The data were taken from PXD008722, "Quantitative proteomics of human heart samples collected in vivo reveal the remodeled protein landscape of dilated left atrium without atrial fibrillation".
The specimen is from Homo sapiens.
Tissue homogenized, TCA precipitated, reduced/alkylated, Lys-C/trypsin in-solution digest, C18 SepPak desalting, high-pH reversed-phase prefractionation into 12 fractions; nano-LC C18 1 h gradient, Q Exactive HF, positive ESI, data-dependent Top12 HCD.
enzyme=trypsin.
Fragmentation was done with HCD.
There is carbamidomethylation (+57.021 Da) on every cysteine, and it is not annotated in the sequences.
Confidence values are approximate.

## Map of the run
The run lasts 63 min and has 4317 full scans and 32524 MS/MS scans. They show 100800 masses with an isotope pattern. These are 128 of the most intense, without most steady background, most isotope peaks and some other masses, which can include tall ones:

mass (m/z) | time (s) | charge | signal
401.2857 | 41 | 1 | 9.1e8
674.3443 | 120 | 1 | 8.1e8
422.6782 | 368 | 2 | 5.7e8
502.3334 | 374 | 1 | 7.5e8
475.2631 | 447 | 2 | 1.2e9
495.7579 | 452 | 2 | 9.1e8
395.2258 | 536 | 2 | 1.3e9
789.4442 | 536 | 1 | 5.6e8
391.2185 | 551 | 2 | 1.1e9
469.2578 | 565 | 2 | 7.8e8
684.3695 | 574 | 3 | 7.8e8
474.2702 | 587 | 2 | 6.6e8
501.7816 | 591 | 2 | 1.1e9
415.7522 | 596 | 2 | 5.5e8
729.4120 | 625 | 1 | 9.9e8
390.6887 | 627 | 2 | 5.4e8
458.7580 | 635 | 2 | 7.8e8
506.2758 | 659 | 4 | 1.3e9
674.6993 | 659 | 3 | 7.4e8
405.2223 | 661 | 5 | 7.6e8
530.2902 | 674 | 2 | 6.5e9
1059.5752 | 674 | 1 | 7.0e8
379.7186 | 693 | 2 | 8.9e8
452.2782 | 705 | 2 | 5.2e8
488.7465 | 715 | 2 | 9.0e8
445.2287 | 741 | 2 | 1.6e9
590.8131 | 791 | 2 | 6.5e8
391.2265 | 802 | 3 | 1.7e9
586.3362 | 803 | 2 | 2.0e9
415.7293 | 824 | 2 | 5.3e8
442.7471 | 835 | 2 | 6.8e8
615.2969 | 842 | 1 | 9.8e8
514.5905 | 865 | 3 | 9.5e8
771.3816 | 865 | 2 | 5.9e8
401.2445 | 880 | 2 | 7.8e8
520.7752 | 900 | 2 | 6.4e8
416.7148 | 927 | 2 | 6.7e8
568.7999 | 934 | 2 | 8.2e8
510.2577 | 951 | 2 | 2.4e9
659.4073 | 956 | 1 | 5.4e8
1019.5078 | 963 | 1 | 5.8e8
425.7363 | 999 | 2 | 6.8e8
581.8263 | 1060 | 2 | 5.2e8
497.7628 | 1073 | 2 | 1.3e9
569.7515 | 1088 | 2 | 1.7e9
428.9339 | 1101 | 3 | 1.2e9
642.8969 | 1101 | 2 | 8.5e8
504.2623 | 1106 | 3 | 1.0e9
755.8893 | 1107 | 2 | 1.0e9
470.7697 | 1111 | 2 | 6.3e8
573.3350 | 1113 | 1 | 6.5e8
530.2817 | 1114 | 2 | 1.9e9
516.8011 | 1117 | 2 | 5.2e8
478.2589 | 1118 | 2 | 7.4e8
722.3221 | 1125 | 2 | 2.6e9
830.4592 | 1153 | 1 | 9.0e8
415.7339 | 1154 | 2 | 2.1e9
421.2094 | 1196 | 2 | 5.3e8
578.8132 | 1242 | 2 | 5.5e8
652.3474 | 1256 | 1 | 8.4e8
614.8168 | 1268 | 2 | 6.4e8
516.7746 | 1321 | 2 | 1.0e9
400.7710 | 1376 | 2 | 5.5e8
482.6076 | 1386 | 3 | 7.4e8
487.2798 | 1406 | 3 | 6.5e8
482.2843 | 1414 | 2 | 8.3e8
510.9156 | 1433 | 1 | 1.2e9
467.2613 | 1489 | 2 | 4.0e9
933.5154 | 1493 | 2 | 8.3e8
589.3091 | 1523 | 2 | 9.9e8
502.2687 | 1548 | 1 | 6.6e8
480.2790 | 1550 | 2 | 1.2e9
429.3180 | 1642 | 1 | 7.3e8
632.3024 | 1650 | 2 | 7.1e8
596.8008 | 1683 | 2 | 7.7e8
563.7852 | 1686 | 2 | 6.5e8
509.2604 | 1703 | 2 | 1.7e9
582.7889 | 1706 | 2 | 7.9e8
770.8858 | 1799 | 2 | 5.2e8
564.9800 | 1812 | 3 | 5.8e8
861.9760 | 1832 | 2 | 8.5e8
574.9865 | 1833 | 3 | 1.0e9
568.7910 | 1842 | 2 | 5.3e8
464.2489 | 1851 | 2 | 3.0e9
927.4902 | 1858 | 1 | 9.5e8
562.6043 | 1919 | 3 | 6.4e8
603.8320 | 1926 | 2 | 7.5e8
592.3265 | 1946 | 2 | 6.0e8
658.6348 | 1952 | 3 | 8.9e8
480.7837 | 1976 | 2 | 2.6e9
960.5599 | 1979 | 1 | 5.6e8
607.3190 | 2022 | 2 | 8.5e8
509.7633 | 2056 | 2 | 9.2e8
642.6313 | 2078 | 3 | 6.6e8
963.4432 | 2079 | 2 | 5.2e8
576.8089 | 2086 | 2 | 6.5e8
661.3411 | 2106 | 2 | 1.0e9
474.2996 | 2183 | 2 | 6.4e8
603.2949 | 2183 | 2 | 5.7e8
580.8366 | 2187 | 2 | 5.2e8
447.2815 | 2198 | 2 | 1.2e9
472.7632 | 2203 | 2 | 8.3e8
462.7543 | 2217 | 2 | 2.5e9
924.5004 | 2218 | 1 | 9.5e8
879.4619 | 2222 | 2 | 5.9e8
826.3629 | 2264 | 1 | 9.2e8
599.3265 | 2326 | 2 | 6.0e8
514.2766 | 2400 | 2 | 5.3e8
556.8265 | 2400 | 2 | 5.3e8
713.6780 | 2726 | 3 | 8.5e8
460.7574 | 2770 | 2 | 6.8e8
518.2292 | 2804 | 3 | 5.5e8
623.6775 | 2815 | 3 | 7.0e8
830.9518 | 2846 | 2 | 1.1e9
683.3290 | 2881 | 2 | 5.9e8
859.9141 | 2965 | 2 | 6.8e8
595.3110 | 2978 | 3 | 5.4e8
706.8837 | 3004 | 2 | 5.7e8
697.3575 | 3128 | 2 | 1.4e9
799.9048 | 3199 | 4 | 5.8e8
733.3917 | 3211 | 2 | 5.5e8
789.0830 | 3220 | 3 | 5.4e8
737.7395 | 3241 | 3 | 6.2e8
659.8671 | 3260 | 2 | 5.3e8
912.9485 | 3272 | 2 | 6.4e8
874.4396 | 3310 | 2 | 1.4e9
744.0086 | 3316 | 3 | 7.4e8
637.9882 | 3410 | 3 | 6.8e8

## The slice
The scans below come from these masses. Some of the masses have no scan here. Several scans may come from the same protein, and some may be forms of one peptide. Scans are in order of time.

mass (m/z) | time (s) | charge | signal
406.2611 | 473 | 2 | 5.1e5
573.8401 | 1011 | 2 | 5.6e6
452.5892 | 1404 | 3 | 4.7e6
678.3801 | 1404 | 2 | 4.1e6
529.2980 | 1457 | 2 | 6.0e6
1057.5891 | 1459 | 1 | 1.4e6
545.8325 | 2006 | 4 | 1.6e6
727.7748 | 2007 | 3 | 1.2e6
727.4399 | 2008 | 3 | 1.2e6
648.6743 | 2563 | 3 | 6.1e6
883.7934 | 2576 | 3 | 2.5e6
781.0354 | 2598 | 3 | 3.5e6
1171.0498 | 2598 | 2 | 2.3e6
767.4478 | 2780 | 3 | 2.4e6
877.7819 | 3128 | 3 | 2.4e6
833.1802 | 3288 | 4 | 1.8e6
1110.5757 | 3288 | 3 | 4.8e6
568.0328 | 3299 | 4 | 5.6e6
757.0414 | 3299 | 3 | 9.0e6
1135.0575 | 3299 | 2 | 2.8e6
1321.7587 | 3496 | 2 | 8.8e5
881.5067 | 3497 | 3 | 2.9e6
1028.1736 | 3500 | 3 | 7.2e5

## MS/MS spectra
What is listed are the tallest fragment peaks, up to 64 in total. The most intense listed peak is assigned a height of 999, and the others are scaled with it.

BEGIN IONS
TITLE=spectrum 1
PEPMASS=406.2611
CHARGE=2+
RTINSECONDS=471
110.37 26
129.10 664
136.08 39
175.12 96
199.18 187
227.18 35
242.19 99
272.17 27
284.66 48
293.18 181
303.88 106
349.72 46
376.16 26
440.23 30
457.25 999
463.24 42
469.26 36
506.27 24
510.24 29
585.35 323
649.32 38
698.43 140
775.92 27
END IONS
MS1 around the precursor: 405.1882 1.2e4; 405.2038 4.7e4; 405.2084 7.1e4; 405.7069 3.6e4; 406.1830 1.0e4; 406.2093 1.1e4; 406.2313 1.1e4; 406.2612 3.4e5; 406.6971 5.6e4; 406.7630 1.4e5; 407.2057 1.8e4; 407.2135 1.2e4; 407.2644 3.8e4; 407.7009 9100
Sequence: ILKPQGR
Match probability: 45%
Runners-up: LIKPQGR 45%
Source protein: Titin (TTN, Q8WZ42) (or a close relative)
Peak labels for the first candidate: 175.12 y1, 199.18 a2, 227.18 b2, 242.19 int. LK, 284.66 y5-NH3++, 293.18 y5++, 349.72 y6++, 440.23 y4-NH3, 457.25 y4, 585.35 y5, 698.43 y6

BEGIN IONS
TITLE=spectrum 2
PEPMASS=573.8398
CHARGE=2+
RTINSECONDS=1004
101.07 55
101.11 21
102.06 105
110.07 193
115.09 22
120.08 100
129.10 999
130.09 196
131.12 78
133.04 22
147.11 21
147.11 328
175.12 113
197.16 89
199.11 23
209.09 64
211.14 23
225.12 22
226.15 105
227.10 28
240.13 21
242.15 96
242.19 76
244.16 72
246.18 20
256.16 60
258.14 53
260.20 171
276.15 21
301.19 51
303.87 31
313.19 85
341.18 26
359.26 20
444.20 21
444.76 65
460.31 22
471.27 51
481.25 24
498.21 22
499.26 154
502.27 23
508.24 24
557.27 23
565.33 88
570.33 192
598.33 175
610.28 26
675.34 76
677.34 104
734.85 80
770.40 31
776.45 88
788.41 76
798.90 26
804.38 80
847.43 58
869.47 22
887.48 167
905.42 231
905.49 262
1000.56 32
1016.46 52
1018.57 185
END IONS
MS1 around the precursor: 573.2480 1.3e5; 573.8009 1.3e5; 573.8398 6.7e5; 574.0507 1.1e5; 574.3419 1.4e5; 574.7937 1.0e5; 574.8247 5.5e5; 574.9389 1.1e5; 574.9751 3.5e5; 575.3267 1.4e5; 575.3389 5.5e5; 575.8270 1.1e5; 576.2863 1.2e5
Sequence: KIENTTTVLK
Match probability: 99%
Source protein: Titin (TTN, Q8WZ42)
Peak labels: 101.11 a1, 102.06 imm. E, 129.10 y1-H2O, 130.09 y1-NH3, 147.11 y1, 242.19 b2, 260.20 y2, 359.26 y3, 460.31 y4, 565.33 parent-NH3++, 770.40 b7-H2O, 776.45 y7, 788.41 b7, 869.47 b8-H2O, 887.48 b8, 905.49 y8, 1000.56 b9, 1018.57 y9

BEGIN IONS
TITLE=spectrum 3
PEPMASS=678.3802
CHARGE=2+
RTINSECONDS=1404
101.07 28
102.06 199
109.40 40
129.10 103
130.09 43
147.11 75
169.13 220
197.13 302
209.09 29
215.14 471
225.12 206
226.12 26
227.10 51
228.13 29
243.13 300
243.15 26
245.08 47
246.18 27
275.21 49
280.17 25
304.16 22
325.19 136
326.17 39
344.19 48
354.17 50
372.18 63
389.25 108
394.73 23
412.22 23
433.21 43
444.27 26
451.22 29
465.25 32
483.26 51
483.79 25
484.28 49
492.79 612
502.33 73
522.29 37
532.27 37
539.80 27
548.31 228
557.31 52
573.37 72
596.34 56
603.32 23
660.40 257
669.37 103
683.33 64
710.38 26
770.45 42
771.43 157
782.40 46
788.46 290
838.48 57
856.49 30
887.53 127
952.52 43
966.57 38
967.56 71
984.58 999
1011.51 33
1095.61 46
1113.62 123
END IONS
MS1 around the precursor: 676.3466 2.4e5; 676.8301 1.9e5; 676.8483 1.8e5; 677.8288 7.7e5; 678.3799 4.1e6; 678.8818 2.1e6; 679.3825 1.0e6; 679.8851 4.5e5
Sequence: ELEPVQSAINKK
Match probability: 99%
Source protein: Titin (TTN, Q8WZ42)
Peak labels: 101.07 imm. Q, 102.06 a1, 129.10 y1-H2O, 130.09 y1-NH3, 147.11 y1, 169.13 int. PV-CO, 197.13 int. PV, 209.09 int. EP-H2O, 215.14 a2, 225.12 b2-H2O, 227.10 int. EP, 228.13 int. VQ, 243.13 b2, 243.15 int. NK, 275.21 y2, 325.19 int. PVQ, 326.17 int. EPV, 354.17 b3-H2O, 372.18 b3, 389.25 y3, 394.73 y7++, 412.22 int. PVQS, 444.27 y8++, 451.22 b4-H2O, 483.26 int. PVQSA, 483.79 y9-H2O++, 484.28 y9-NH3++, 492.79 y9++, 502.33 y4, 548.31 y10-H2O++, 557.31 y10++, 573.37 y5, 596.34 int. PVQSAI, 660.40 y6, 669.37 parent-H2O++, 770.45 y7-H2O, 771.43 y7-NH3, 788.46 y7, 887.53 y8, 966.57 y9-H2O, 967.56 y9-NH3, 984.58 y9, 1095.61 y10-H2O, 1113.62 y10

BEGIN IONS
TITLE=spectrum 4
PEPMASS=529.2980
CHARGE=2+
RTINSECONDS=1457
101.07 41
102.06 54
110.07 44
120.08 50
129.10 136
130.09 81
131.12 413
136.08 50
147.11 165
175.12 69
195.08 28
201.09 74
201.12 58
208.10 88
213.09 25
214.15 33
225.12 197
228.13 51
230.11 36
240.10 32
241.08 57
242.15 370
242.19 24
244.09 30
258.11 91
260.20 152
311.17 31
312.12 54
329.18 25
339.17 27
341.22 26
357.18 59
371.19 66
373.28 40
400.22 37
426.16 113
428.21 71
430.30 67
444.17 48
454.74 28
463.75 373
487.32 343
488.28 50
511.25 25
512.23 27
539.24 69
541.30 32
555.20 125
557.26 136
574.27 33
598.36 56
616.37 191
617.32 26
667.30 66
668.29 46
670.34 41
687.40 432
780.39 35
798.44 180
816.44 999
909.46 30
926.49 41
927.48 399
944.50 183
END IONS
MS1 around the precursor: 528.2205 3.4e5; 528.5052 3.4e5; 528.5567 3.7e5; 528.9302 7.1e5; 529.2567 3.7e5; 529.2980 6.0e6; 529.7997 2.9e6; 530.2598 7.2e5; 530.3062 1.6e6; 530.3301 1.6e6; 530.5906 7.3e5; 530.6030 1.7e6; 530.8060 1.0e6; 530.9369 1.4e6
Sequence: IQEAEGGLIK
Match probability: 99%
Source protein: Titin (TTN, Q8WZ42)
Peak labels: 101.07 imm. Q, 102.06 imm. E, 129.10 y1-H2O, 130.09 y1-NH3, 147.11 y1, 201.09 int. EA, 214.15 a2, 225.12 b2-NH3, 228.13 int. GGL, 230.11 int. QE-CO, 240.10 int. QE-H2O, 242.15 b2, 242.19 y2-H2O, 244.09 int. EGG, 258.11 int. QE, 260.20 y2, 341.22 int. GGLI, 357.18 int. EGGL, 371.19 b3, 373.28 y3, 430.30 y4, 463.75 y9-H2O++, 487.32 y5, 598.36 y6-H2O, 616.37 y6, 667.30 b7-H2O, 668.29 b7-NH3, 687.40 y7, 780.39 b8-H2O, 798.44 y8-H2O, 816.44 y8, 926.49 y9-H2O, 927.48 y9-NH3, 944.50 y9

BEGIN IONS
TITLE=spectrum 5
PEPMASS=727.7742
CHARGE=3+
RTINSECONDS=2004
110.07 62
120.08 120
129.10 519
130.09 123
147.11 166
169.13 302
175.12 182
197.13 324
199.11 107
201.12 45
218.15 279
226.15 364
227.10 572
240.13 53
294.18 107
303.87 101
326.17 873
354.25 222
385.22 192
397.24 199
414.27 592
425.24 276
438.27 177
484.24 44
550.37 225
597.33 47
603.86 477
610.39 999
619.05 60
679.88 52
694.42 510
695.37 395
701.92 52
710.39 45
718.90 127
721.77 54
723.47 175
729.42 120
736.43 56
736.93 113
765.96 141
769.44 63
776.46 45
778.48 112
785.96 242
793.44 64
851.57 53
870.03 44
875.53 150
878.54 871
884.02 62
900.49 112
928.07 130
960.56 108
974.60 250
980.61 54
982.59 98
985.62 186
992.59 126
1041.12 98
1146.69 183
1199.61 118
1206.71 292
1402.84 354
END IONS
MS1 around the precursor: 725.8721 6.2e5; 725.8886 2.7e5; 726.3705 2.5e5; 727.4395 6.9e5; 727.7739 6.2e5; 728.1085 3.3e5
Sequence: VPEVPKKPVPEEKIPVPVAK as its M+1 isotope
Match probability: 99%
Source protein: Titin (TTN, Q8WZ42)
Peak labels: 129.10 y1-H2O, 130.09 y1-NH3, 147.11 y1, 169.13 a2, 197.13 b2, 199.11 int. PE-CO, 201.12 y2-NH3, 218.15 y2, 226.15 int. PK, 227.10 int. PE, 294.18 int. PVP, 326.17 b3, 354.25 int. PKK, 397.24 y4-NH3, 414.27 y4, 425.24 b4, 438.27 b8++, 484.24 int. PEEK, 550.37 int. PKKPV, 597.33 int. PEEKI, 603.86 y11++, 610.39 y6, 619.05 y17+++, 694.42 y19+++, 701.92 y13++, 721.77 parent-NH3+++, 723.47 y7, 729.42 b13++, 765.96 y14++, 778.48 b7, 785.96 b14++, 851.57 y8, 870.03 y16-NH3++, 875.53 b8, 878.54 y16++, 884.02 b16++, 928.07 y17++, 974.60 b9, 980.61 y9, 992.59 y18++, 1041.12 y19++, 1206.71 y11, 1402.84 y13

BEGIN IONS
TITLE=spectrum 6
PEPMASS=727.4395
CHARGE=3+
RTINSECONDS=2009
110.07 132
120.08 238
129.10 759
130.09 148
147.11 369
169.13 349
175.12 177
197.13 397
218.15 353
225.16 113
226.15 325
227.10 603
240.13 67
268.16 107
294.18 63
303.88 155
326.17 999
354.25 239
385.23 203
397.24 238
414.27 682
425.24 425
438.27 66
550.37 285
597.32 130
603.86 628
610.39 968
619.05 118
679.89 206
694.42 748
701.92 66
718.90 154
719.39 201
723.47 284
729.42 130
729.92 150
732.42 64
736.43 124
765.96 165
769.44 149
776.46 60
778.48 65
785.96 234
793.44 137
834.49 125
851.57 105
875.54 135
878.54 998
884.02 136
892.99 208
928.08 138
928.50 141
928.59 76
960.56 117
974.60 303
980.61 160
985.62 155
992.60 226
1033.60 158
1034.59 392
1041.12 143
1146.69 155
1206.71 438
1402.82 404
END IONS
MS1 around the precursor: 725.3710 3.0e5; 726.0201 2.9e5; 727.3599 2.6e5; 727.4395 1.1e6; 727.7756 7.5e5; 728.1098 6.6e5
Sequence: VPEVPKKPVPEEKIPVPVAK
Match probability: 99%
Source protein: Titin (TTN, Q8WZ42)
Peak labels: 129.10 y1-H2O, 130.09 y1-NH3, 147.11 y1, 169.13 a2, 197.13 b2, 218.15 y2, 226.15 int. PK, 227.10 int. PE, 268.16 int. PVA, 294.18 int. PVP, 326.17 b3, 354.25 int. PKK, 397.24 y4-NH3, 414.27 y4, 425.24 b4, 438.27 b8++, 550.37 int. PKKPV, 597.32 int. PEEKI, 603.86 y11++, 610.39 y6, 619.05 y17+++, 694.42 y19+++, 701.92 y13++, 723.47 y7, 729.42 b13++, 729.92 b13++ iso1, 765.96 y14++, 778.48 b7, 785.96 b14++, 834.49 b15++, 851.57 y8, 875.54 b8, 878.54 y16++, 884.02 b16++, 928.08 y17++, 974.60 b9, 980.61 y9, 992.60 y18++, 1041.12 y19++, 1206.71 y11, 1402.82 y13

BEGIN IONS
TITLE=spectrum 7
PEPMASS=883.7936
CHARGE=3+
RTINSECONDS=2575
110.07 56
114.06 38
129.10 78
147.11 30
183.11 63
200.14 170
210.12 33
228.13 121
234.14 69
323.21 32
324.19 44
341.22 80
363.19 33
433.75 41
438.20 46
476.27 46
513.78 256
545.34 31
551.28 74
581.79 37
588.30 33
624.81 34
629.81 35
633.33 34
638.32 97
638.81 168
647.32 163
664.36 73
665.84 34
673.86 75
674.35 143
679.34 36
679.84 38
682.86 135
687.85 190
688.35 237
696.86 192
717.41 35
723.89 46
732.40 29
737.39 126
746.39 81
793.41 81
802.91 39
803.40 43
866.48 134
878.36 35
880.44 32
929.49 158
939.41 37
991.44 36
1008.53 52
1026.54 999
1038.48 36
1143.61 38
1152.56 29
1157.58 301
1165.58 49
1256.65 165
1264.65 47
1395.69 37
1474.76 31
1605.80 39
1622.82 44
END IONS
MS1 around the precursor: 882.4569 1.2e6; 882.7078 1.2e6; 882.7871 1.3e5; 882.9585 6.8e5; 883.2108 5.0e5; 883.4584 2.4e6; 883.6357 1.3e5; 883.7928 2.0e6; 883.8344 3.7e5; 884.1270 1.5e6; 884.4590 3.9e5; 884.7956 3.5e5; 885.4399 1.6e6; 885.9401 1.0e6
Sequence: QVLLKEEHSDNVVMPPDQIIESK as its M+1 isotope
Match probability: 99%
Source protein: Titin (TTN, Q8WZ42)
Peak labels: 110.07 imm. H, 129.10 y1-H2O, 147.11 y1, 200.14 a2, 210.12 b2-H2O, 228.13 b2, 234.14 y2, 323.21 b3-H2O, 324.19 b3-NH3, 341.22 b3, 363.19 y3, 438.20 int. PPDQ, 476.27 y4, 513.78 y9++, 551.28 int. PPDQI, 581.79 b10-NH3++, 638.32 b11-H2O++, 638.81 b11-NH3++, 647.32 b11++, 664.36 int. PPDQII, 687.85 b12-H2O++, 688.35 b12-NH3++, 696.86 b12++, 717.41 y6, 737.39 b13-H2O++, 746.39 b13++, 802.91 b14-H2O++, 803.40 b14-NH3++, 929.49 y8, 1008.53 y9-H2O, 1026.54 y9, 1157.58 y10, 1256.65 y11, 1474.76 b13-NH3, 1605.80 b14-NH3, 1622.82 b14

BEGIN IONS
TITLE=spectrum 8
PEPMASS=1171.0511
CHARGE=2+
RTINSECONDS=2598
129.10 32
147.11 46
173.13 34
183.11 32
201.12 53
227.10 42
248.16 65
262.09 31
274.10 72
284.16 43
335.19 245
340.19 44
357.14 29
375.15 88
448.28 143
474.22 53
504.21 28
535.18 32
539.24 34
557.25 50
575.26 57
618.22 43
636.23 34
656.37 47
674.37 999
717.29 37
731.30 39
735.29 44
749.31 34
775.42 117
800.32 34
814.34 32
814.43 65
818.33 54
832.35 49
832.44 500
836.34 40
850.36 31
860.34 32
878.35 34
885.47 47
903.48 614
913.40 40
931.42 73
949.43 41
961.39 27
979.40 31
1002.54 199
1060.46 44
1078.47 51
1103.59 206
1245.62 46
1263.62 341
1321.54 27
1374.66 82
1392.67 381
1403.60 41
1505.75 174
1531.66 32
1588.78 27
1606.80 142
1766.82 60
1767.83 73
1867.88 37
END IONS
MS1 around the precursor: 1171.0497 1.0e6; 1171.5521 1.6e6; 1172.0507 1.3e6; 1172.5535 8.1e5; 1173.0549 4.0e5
Sequence: VTTGDTCTLECTVAGTPELSTK
Match probability: 99%
Source protein: Titin (TTN, Q8WZ42)
Peak labels: 129.10 y1-H2O, 147.11 y1, 173.13 a2, 183.11 b2-H2O, 201.12 b2, 227.10 int. PE, 248.16 y2, 262.09 int. TC, 274.10 int. TGD, 284.16 b3-H2O, 335.19 y3, 340.19 int. PEL, 375.15 int. TTGD, 448.28 y4, 474.22 b5, 504.21 int. CTLE, 557.25 b6-H2O, 575.26 b6, 656.37 y6-H2O, 674.37 y6, 717.29 b7-H2O, 735.29 b7, 775.42 y7, 814.43 y8-H2O, 818.33 b8-H2O, 832.44 y8, 836.34 b8, 885.47 y9-H2O, 903.48 y9, 931.42 b9-H2O, 949.43 b9, 1002.54 y10, 1060.46 b10-H2O, 1078.47 b10, 1103.59 y11, 1245.62 y12-H2O, 1263.62 y12, 1321.54 b12-H2O, 1374.66 y13-H2O, 1392.67 y13, 1505.75 y14, 1588.78 y15-H2O, 1606.80 y15, 1766.82 y16, 1767.83 y16 iso1, 1867.88 y17

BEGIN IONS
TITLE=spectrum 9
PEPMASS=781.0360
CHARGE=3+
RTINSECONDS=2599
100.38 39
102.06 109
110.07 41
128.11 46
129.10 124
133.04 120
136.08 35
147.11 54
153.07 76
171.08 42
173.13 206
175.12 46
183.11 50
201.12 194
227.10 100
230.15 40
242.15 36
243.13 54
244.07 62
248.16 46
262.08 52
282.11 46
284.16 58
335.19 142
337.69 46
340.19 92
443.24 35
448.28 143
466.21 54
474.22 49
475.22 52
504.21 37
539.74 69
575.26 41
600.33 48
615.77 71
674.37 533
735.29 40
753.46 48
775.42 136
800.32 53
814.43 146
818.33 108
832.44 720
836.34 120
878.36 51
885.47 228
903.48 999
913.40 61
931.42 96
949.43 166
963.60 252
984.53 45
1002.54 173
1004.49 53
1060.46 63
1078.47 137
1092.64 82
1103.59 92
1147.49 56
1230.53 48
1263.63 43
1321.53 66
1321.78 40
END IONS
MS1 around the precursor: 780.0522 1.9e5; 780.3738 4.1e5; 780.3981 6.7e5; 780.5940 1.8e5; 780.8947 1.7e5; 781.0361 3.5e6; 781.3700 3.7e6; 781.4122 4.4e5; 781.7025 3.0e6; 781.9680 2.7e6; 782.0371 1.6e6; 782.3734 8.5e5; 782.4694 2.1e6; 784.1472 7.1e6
Same neutral mass as scan 8, at another charge and at about the same time. Shared peaks include that scan's y4, y6, y7, y8, y9, y10, y11 and y12.
Sequence: VTTGDTCTLECTVAGTPELSTK
Match probability: 99%
Source protein: Titin (TTN, Q8WZ42)
Peak labels: 102.06 imm. E, 129.10 y1-H2O, 133.04 imm. C(cam), 147.11 y1, 173.13 a2, 183.11 b2-H2O, 201.12 b2, 227.10 int. PE, 230.15 y2-H2O, 243.13 int. LE, 244.07 int. TC-H2O, 248.16 y2, 262.08 int. TC, 284.16 b3-H2O, 335.19 y3, 337.69 y6++, 340.19 int. PEL, 443.24 y9-H2O++, 448.28 y4, 474.22 b5, 504.21 int. CTLE, 575.26 b6, 674.37 y6, 735.29 b7, 775.42 y7, 814.43 y8-H2O, 818.33 b8-H2O, 832.44 y8, 836.34 b8, 885.47 y9-H2O, 903.48 y9, 931.42 b9-H2O, 949.43 b9, 984.53 y10-H2O, 1002.54 y10, 1060.46 b10-H2O, 1078.47 b10, 1103.59 y11, 1263.63 y12, 1321.53 b12-H2O

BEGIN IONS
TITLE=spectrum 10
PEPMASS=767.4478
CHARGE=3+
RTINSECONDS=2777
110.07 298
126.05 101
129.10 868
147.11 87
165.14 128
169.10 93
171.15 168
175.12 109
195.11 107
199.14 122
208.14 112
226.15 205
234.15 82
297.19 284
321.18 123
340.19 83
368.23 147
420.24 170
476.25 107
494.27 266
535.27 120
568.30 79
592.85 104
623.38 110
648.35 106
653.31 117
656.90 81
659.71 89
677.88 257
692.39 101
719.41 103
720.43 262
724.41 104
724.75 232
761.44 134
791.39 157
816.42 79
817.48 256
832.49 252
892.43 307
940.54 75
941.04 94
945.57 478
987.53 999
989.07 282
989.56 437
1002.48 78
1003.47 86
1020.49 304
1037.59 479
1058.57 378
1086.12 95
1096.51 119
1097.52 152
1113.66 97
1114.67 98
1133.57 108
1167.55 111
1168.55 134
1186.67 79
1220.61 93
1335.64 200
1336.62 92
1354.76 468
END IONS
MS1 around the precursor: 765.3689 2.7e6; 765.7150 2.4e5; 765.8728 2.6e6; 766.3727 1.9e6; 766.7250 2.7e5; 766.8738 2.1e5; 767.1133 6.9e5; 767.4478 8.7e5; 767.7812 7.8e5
Sequence: KPPPPTTLIPAKAPEIIDVSSK as its M+1 isotope
Match probability: 99%
Source protein: Titin (TTN, Q8WZ42)
Peak labels: 129.10 y1-H2O, 147.11 y1, 169.10 int. PA, 195.11 int. PP, 208.14 b2-H2O, 226.15 b2, 234.15 y2, 297.19 int. PAK, 321.18 y3, 340.19 int. PEI, 368.23 int. PAKA, 420.24 y4, 494.27 y9++, 535.27 y5, 568.30 int. PEIID, 623.38 int. PPTTLI, 648.35 y6, 656.90 b13++, 659.71 y19+++, 677.88 y13++, 719.41 b7, 724.41 y21+++, 724.75 y21+++ iso1, 761.44 y7, 817.48 b16-H2O++, 832.49 b8, 940.54 b18++, 941.04 b18++ iso1, 945.57 b9, 987.53 y9, 989.07 y19++, 989.56 y19++ iso1, 1037.59 y20++, 1058.57 y10, 1086.12 y21++, 1113.66 b11, 1114.67 b11 iso1, 1186.67 y11, 1354.76 y13

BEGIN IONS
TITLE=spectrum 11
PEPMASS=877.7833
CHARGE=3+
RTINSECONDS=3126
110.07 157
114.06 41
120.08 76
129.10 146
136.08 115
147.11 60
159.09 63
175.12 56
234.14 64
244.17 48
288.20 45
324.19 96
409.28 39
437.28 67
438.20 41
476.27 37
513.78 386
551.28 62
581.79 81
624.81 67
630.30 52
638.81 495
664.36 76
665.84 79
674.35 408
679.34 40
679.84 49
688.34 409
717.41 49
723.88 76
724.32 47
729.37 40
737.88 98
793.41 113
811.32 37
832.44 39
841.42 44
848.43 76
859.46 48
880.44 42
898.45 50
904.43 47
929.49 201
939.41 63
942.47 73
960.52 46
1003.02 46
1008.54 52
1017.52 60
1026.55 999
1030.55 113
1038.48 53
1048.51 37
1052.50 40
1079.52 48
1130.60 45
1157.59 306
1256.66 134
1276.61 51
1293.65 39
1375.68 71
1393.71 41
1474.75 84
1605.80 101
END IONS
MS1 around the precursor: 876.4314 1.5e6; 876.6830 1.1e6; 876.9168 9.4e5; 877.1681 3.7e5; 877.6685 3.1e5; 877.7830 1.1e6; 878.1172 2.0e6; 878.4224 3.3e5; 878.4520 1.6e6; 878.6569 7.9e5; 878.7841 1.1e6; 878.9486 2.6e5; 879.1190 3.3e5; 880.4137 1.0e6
Sequence: [-17.0265]-QVLLKEEHSDNVVMPPDQIIESK
Match probability: 99%
Source protein: Titin (TTN, Q8WZ42)
Peak labels: 110.07 imm. H, 129.10 y1-H2O, 147.11 y1, 234.14 y2, 324.19 b3, 409.28 a4, 437.28 b4, 438.20 int. PPDQ, 476.27 y4, 513.78 y9++, 551.28 int. PPDQI, 581.79 b10++, 630.30 b11-NH3++, 638.81 b11++, 664.36 int. PPDQII, 679.34 b12-H2O++, 679.84 b12-NH3++, 688.34 b12++, 717.41 y6, 729.37 b13-NH3++, 737.88 b13++, 832.44 y7, 929.49 y8, 960.52 b8, 1008.54 y9-H2O, 1026.55 y9, 1157.59 y10, 1256.66 y11, 1276.61 b11, 1375.68 b12, 1474.75 b13, 1605.80 b14

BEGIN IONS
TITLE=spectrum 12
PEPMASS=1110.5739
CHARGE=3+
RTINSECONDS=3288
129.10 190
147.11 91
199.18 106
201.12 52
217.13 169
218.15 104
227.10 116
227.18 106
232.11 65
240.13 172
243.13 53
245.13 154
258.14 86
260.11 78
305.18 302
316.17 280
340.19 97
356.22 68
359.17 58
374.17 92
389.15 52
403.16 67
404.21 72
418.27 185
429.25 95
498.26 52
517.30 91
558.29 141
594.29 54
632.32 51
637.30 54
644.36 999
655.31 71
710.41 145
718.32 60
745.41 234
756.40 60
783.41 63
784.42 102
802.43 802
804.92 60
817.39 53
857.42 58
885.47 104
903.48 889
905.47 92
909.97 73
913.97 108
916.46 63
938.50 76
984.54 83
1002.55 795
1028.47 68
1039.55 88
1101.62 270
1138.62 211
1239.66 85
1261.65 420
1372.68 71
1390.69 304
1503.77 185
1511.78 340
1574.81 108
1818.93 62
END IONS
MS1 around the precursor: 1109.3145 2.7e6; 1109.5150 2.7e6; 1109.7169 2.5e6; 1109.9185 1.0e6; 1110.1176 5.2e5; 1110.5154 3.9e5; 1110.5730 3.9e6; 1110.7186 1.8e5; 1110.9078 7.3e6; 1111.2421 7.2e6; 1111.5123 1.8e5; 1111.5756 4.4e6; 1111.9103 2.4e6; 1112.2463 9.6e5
Sequence: IIEKPEPMTVTTGNPFALECVVTGTPELSAK
Match probability: 99%
Source protein: Titin (TTN, Q8WZ42)
Peak labels: 129.10 y1-H2O, 147.11 y1, 199.18 a2, 201.12 y2-NH3, 217.13 int. PF-CO, 218.15 y2, 227.10 int. PE, 227.18 b2, 232.11 int. CV-CO, 240.13 int. EK-H2O, 243.13 int. IE, 245.13 int. PF, 258.14 int. EK, 260.11 int. CV, 305.18 y3, 316.17 int. PFA, 340.19 int. PEL, 356.22 b3, 359.17 int. NPF, 374.17 int. TTGN, 389.15 int. ECV, 403.16 int. LEC, 418.27 y4, 429.25 int. PFAL, 498.26 int. PELSA, 558.29 int. PFALE, 644.36 y6, 655.31 int. PEPMTV, 710.41 b6, 718.32 int. PFALEC, 745.41 y7, 756.40 b14++, 784.42 y8-H2O, 802.43 y8, 804.92 b15++, 885.47 y9-H2O, 903.48 y9, 909.97 y17++, 913.97 b17++, 938.50 b8, 984.54 y10-H2O, 1002.55 y10, 1039.55 b9, 1101.62 y11, 1138.62 b10, 1239.66 b11, 1261.65 y12, 1372.68 y13-H2O, 1390.69 y13, 1503.77 y14, 1511.78 b14, 1574.81 y15, 1818.93 y17

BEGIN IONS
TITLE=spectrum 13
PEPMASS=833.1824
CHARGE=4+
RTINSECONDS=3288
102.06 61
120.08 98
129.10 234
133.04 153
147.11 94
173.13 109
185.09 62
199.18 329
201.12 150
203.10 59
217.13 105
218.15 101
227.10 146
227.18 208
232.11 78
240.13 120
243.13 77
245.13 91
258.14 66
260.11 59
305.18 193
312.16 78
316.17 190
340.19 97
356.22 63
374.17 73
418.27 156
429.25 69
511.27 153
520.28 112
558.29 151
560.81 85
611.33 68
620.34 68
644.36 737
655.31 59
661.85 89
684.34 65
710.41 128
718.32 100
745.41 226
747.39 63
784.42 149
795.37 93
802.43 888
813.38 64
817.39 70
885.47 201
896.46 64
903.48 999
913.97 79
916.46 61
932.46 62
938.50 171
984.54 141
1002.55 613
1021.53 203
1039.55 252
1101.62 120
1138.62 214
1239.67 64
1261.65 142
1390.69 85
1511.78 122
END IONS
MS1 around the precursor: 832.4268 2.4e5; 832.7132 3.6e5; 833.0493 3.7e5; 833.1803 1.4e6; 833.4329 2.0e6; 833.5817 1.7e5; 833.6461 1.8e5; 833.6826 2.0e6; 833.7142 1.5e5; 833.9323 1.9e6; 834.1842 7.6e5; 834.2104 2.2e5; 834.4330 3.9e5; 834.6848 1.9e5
The same neutral mass as scan 12, in a different charge state and at about the same time. Recurring here: that scan's y6, y7, y8, y9, y10, y11, y12 and y13.
Sequence: IIEKPEPMTVTTGNPFALECVVTGTPELSAK
Match probability: 99%
Source protein: Titin (TTN, Q8WZ42)
Peak labels: 102.06 imm. E, 120.08 imm. F, 129.10 y1-H2O, 133.04 imm. C(cam), 147.11 y1, 185.09 int. TT-H2O, 199.18 a2, 201.12 y2-NH3, 203.10 int. TT, 217.13 int. PF-CO, 218.15 y2, 227.10 int. PE, 227.18 b2, 232.11 int. CV-CO, 240.13 int. EK-H2O, 243.13 int. IE, 245.13 int. PF, 258.14 int. EK, 260.11 int. CV, 305.18 y3, 316.17 int. PFA, 340.19 int. PEL, 356.22 b3, 374.17 int. TTGN, 418.27 y4, 429.25 int. PFAL, 511.27 b9-H2O++, 520.28 b9++, 558.29 int. PFALE, 560.81 b10-H2O++, 611.33 b11-H2O++, 620.34 b11++, 644.36 y6, 655.31 int. PEPMTV, 661.85 b12-H2O++, 710.41 b6, 718.32 int. PFALEC, 745.41 y7, 747.39 b14-H2O++, 784.42 y8-H2O, 802.43 y8, 885.47 y9-H2O, 903.48 y9, 913.97 b17++, 938.50 b8, 984.54 y10-H2O, 1002.55 y10, 1021.53 b9-H2O, 1039.55 b9, 1101.62 y11, 1138.62 b10, 1239.67 b11, 1261.65 y12, 1390.69 y13, 1511.78 b14

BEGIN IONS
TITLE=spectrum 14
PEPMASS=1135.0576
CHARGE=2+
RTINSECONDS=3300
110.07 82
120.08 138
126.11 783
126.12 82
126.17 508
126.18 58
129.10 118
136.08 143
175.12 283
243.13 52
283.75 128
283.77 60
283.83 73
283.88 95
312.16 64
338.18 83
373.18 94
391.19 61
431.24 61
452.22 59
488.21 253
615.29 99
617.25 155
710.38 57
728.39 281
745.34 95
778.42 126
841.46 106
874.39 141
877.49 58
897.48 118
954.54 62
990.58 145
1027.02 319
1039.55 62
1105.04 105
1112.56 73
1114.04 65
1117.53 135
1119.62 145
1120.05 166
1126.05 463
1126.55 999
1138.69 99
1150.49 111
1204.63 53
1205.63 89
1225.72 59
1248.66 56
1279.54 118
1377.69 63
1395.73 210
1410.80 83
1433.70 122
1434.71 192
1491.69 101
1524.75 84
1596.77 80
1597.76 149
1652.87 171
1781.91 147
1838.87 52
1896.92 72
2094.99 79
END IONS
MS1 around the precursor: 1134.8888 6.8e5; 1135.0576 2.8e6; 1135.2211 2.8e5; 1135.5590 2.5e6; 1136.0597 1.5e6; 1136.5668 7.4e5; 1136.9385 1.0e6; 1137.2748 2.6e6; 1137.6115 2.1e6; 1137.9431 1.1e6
Sequence: SERDEKEFEELVSFIQQR
Match probability: 99%
Source protein: Titin (TTN, Q8WZ42)
Peak labels: 120.08 imm. F, 175.12 y1, 243.13 int. EL, 373.18 b3, 431.24 y3, 488.21 b4, 617.25 b5, 745.34 b6, 778.42 y6, 874.39 b7, 877.49 y7, 990.58 y8, 1027.02 y16++, 1119.62 y9, 1126.05 parent-H2O++, 1126.55 parent-NH3++, 1150.49 b9, 1248.66 y10, 1279.54 b10, 1395.73 y11, 1491.69 b12, 1524.75 y12, 1652.87 y13, 1781.91 y14, 1838.87 b15, 1896.92 y15, 2094.99 b17

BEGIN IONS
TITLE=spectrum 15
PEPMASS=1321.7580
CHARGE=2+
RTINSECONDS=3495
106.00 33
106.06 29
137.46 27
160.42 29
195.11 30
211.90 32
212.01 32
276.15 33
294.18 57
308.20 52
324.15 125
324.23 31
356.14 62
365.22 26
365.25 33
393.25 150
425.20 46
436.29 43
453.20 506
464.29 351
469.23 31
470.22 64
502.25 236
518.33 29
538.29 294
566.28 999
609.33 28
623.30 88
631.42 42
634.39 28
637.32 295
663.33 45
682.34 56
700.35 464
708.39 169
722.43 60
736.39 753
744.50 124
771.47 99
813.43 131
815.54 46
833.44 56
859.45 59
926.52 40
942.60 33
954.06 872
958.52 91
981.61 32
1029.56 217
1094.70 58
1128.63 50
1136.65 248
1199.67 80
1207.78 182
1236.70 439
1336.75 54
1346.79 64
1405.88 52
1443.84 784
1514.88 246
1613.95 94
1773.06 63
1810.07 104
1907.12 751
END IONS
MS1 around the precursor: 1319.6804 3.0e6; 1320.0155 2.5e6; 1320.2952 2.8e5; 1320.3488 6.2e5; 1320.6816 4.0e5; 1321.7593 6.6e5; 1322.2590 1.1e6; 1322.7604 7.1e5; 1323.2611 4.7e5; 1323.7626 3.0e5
Sequence: AVPPEEIPPVVAPPIPLLLPTPEEK
Match probability: 99%
Source protein: Titin (TTN, Q8WZ42)
Peak labels: 195.11 int. PP, 276.15 y2, 294.18 int. VPP, 308.20 int. IPP, 324.15 int. PPE, 324.23 int. IPL, 356.14 int. PEE, 365.22 b4, 393.25 int. PPVV, 425.20 int. PTPE, 453.20 int. PPEE, 464.29 int. PPVVA, 469.23 int. PEEI, 502.25 y4, 518.33 int. PPIPL, 566.28 int. PPEEI, 623.30 b6, 631.42 int. PPIPLL, 663.33 int. PPEEIP, 682.34 y6-H2O, 700.35 y6, 708.39 a7, 722.43 y13++, 736.39 b7, 813.43 y7, 833.44 b8, 926.52 y8, 954.06 y18++, 1029.56 b10, 1128.63 b11, 1136.65 y10, 1199.67 b12, 1236.70 y23++, 1346.79 y12, 1443.84 y13, 1514.88 y14, 1613.95 y15, 1810.07 y17, 1907.12 y18

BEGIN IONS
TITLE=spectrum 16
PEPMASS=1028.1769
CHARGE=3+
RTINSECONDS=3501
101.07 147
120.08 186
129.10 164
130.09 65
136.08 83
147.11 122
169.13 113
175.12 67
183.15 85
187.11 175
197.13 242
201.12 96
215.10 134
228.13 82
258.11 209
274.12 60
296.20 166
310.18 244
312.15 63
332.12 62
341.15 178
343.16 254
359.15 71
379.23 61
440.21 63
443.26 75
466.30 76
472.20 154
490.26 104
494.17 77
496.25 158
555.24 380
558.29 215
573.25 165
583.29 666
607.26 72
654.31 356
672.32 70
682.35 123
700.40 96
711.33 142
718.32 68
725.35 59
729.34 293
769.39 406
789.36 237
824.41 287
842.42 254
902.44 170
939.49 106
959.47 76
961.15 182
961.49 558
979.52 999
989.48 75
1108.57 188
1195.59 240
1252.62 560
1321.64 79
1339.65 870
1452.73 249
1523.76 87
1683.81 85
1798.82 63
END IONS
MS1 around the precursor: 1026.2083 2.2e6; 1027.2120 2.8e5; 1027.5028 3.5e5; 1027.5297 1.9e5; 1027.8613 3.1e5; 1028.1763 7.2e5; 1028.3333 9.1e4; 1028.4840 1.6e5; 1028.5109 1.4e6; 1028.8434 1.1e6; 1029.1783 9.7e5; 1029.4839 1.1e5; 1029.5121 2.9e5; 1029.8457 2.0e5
Sequence: DVQETVGLPVVFDCAISGSEPISVSWYK
Match probability: 99%
Source protein: Titin (TTN, Q8WZ42)
Peak labels: 101.07 imm. Q, 120.08 imm. F, 129.10 y1-H2O, 130.09 y1-NH3, 136.08 imm. Y, 147.11 y1, 169.13 int. PV-CO, 187.11 a2, 197.13 int. PV, 201.12 int. TV, 215.10 b2, 228.13 int. VQ, 258.11 int. QE, 274.12 int. SW, 296.20 int. PVV, 310.18 y2, 341.15 int. QET-H2O, 343.16 b3, 359.15 int. QET, 443.26 int. PVVF, 472.20 b4, 490.26 y8++, 494.17 int. FDCA, 496.25 y3, 555.24 b5-H2O, 558.29 int. PVVFD, 573.25 b5, 583.29 y4, 654.31 b6-H2O, 672.32 b6, 682.35 y5, 711.33 b7-H2O, 729.34 b7, 769.39 y6, 824.41 b8-H2O, 842.42 b8, 979.52 y8, 1108.57 y9, 1195.59 y10, 1252.62 y11, 1321.64 y12-H2O, 1339.65 y12, 1452.73 y13, 1523.76 y14, 1683.81 y15, 1798.82 y16

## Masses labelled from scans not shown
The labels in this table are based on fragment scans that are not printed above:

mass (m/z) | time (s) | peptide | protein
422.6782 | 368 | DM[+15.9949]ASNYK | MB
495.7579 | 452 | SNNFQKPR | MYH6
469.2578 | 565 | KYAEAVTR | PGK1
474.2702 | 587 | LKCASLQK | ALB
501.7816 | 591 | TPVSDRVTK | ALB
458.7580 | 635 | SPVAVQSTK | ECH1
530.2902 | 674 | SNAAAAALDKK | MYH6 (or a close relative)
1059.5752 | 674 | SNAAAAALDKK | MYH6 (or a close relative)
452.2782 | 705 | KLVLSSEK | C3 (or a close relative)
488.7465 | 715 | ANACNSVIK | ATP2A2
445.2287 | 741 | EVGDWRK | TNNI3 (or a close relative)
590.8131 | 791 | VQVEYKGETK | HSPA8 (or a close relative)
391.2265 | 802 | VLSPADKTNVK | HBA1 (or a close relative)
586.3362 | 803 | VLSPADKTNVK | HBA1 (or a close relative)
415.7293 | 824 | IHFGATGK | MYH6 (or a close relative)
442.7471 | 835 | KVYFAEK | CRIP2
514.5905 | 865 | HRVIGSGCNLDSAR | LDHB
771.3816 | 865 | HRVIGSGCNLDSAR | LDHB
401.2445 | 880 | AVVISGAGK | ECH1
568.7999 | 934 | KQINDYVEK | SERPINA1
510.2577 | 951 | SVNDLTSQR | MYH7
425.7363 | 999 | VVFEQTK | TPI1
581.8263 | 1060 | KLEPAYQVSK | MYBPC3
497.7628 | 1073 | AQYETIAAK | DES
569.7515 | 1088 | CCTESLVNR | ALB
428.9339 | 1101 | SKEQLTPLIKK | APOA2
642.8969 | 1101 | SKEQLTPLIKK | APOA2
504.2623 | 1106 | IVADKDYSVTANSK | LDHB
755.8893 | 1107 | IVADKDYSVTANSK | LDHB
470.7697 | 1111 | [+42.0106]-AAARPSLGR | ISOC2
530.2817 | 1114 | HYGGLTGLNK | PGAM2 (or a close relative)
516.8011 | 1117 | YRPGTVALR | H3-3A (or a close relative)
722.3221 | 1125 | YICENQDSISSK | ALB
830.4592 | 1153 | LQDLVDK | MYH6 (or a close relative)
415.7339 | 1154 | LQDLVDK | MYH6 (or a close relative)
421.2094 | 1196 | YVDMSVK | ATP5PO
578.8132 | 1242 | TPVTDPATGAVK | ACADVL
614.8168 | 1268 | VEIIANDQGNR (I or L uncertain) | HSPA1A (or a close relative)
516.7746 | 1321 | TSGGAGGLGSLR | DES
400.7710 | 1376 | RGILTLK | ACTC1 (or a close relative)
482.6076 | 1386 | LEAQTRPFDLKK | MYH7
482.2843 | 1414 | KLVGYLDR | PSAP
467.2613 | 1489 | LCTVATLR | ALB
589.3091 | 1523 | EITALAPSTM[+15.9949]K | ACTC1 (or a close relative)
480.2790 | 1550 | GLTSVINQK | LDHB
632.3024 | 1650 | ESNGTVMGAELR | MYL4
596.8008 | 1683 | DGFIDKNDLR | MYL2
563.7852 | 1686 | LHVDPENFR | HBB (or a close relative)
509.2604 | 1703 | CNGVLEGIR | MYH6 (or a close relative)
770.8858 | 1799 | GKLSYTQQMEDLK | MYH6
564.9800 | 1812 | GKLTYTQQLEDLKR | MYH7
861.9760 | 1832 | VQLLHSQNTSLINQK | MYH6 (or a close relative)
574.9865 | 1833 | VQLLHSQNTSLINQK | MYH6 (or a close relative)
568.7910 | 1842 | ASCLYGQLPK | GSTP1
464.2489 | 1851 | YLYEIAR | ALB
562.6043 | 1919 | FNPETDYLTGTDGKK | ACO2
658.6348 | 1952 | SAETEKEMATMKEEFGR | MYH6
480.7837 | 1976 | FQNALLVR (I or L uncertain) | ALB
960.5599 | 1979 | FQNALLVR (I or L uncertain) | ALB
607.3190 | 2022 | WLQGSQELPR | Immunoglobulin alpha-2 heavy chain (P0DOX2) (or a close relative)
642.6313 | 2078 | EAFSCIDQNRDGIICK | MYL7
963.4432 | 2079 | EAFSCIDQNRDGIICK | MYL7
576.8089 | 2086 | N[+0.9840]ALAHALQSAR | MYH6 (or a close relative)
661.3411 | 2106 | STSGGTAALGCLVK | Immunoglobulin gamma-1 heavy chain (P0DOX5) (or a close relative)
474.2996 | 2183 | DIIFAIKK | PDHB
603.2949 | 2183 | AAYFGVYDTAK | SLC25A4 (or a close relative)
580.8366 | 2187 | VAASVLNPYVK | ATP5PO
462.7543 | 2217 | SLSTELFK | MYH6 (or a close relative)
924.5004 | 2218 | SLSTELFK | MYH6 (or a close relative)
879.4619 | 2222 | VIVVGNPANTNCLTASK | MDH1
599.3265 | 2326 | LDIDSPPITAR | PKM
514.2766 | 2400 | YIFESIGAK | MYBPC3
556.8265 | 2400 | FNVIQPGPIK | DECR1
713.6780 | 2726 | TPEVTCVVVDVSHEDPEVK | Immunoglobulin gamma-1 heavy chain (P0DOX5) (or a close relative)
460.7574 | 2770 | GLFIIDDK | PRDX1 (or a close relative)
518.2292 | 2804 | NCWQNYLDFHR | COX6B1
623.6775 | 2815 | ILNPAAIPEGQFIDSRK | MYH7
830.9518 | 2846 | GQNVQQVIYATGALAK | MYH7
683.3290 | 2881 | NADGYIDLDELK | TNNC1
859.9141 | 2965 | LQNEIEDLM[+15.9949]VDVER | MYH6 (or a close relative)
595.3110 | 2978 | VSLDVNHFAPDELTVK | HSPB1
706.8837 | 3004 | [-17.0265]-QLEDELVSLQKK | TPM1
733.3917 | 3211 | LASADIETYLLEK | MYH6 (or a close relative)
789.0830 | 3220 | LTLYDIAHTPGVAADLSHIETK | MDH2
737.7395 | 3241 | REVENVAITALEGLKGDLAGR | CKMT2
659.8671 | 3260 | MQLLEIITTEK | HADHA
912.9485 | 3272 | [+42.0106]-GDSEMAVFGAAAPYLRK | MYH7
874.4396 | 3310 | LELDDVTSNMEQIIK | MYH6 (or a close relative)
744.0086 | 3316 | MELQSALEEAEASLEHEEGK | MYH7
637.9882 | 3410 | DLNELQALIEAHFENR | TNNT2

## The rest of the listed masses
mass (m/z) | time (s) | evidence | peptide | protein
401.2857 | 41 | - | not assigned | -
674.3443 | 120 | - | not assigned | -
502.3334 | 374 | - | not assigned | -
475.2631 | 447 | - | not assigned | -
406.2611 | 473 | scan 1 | ILKPQGR (I or L uncertain) | TTN (or a close relative)
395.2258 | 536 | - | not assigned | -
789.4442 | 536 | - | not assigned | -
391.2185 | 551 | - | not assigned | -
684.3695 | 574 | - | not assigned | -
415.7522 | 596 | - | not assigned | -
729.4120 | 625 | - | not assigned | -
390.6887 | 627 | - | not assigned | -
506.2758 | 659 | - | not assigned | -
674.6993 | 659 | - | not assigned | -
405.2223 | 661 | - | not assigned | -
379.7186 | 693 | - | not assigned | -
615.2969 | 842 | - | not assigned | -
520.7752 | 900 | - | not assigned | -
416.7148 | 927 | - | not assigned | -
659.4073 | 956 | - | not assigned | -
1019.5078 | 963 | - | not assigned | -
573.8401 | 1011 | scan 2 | KIENTTTVLK | TTN
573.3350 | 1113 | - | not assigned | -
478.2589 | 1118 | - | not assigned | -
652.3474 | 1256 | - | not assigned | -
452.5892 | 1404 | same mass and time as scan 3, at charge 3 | ELEPVQSAINKK | TTN
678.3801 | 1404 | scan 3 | ELEPVQSAINKK | TTN
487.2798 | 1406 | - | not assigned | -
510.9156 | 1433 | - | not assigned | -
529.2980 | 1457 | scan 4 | IQEAEGGLIK | TTN
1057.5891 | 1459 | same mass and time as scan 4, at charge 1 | IQEAEGGLIK | TTN
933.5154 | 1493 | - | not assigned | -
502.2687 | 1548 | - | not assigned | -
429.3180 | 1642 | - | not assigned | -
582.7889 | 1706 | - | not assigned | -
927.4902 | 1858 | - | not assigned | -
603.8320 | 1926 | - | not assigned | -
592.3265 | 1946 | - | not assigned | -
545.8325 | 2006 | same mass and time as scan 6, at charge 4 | VPEVPKKPVPEEKIPVPVAK | TTN
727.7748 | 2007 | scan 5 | VPEVPKKPVPEEKIPVPVAK as its M+1 isotope | TTN
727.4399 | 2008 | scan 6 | VPEVPKKPVPEEKIPVPVAK | TTN
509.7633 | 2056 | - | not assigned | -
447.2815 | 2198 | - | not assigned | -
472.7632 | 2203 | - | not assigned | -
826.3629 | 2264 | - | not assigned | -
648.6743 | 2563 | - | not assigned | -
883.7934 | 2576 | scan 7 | QVLLKEEHSDNVVMPPDQIIESK as its M+1 isotope | TTN
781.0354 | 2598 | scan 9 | VTTGDTCTLECTVAGTPELSTK | TTN
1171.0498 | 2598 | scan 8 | VTTGDTCTLECTVAGTPELSTK | TTN
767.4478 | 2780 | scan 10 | KPPPPTTLIPAKAPEIIDVSSK as its M+1 isotope | TTN
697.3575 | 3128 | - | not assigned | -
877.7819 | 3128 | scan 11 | [-17.0265]-QVLLKEEHSDNVVMPPDQIIESK | TTN
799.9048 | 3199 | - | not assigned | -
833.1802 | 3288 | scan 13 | IIEKPEPMTVTTGNPFALECVVTGTPELSAK | TTN
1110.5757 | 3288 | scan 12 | IIEKPEPMTVTTGNPFALECVVTGTPELSAK | TTN
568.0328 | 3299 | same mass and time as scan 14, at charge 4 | SERDEKEFEELVSFIQQR | TTN
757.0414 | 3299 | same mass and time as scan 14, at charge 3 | SERDEKEFEELVSFIQQR | TTN
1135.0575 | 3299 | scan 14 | SERDEKEFEELVSFIQQR | TTN
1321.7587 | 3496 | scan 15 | AVPPEEIPPVVAPPIPLLLPTPEEK | TTN
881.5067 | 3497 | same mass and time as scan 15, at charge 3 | AVPPEEIPPVVAPPIPLLLPTPEEK | TTN
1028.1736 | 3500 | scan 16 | DVQETVGLPVVFDCAISGSEPISVSWYK | TTN

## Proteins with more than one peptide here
- Scans 1, 2, 3, 4, 5, 6, 7, 8, 9, 10, 11, 12, 13, 14, 15 and 16: 12 peptides of Titin (TTN, Q8WZ42). These scans cover residues 4021-4043, 4276-4285, 4576-4587, 5980-5989, 7574-7604, 8524-8545, 8992-9019, 9559-9576, 9710-9716, 9878-9902, 9939-9960 and 10271-10290 of its 34350 residues. 1 of the peptides could also come from a close relative.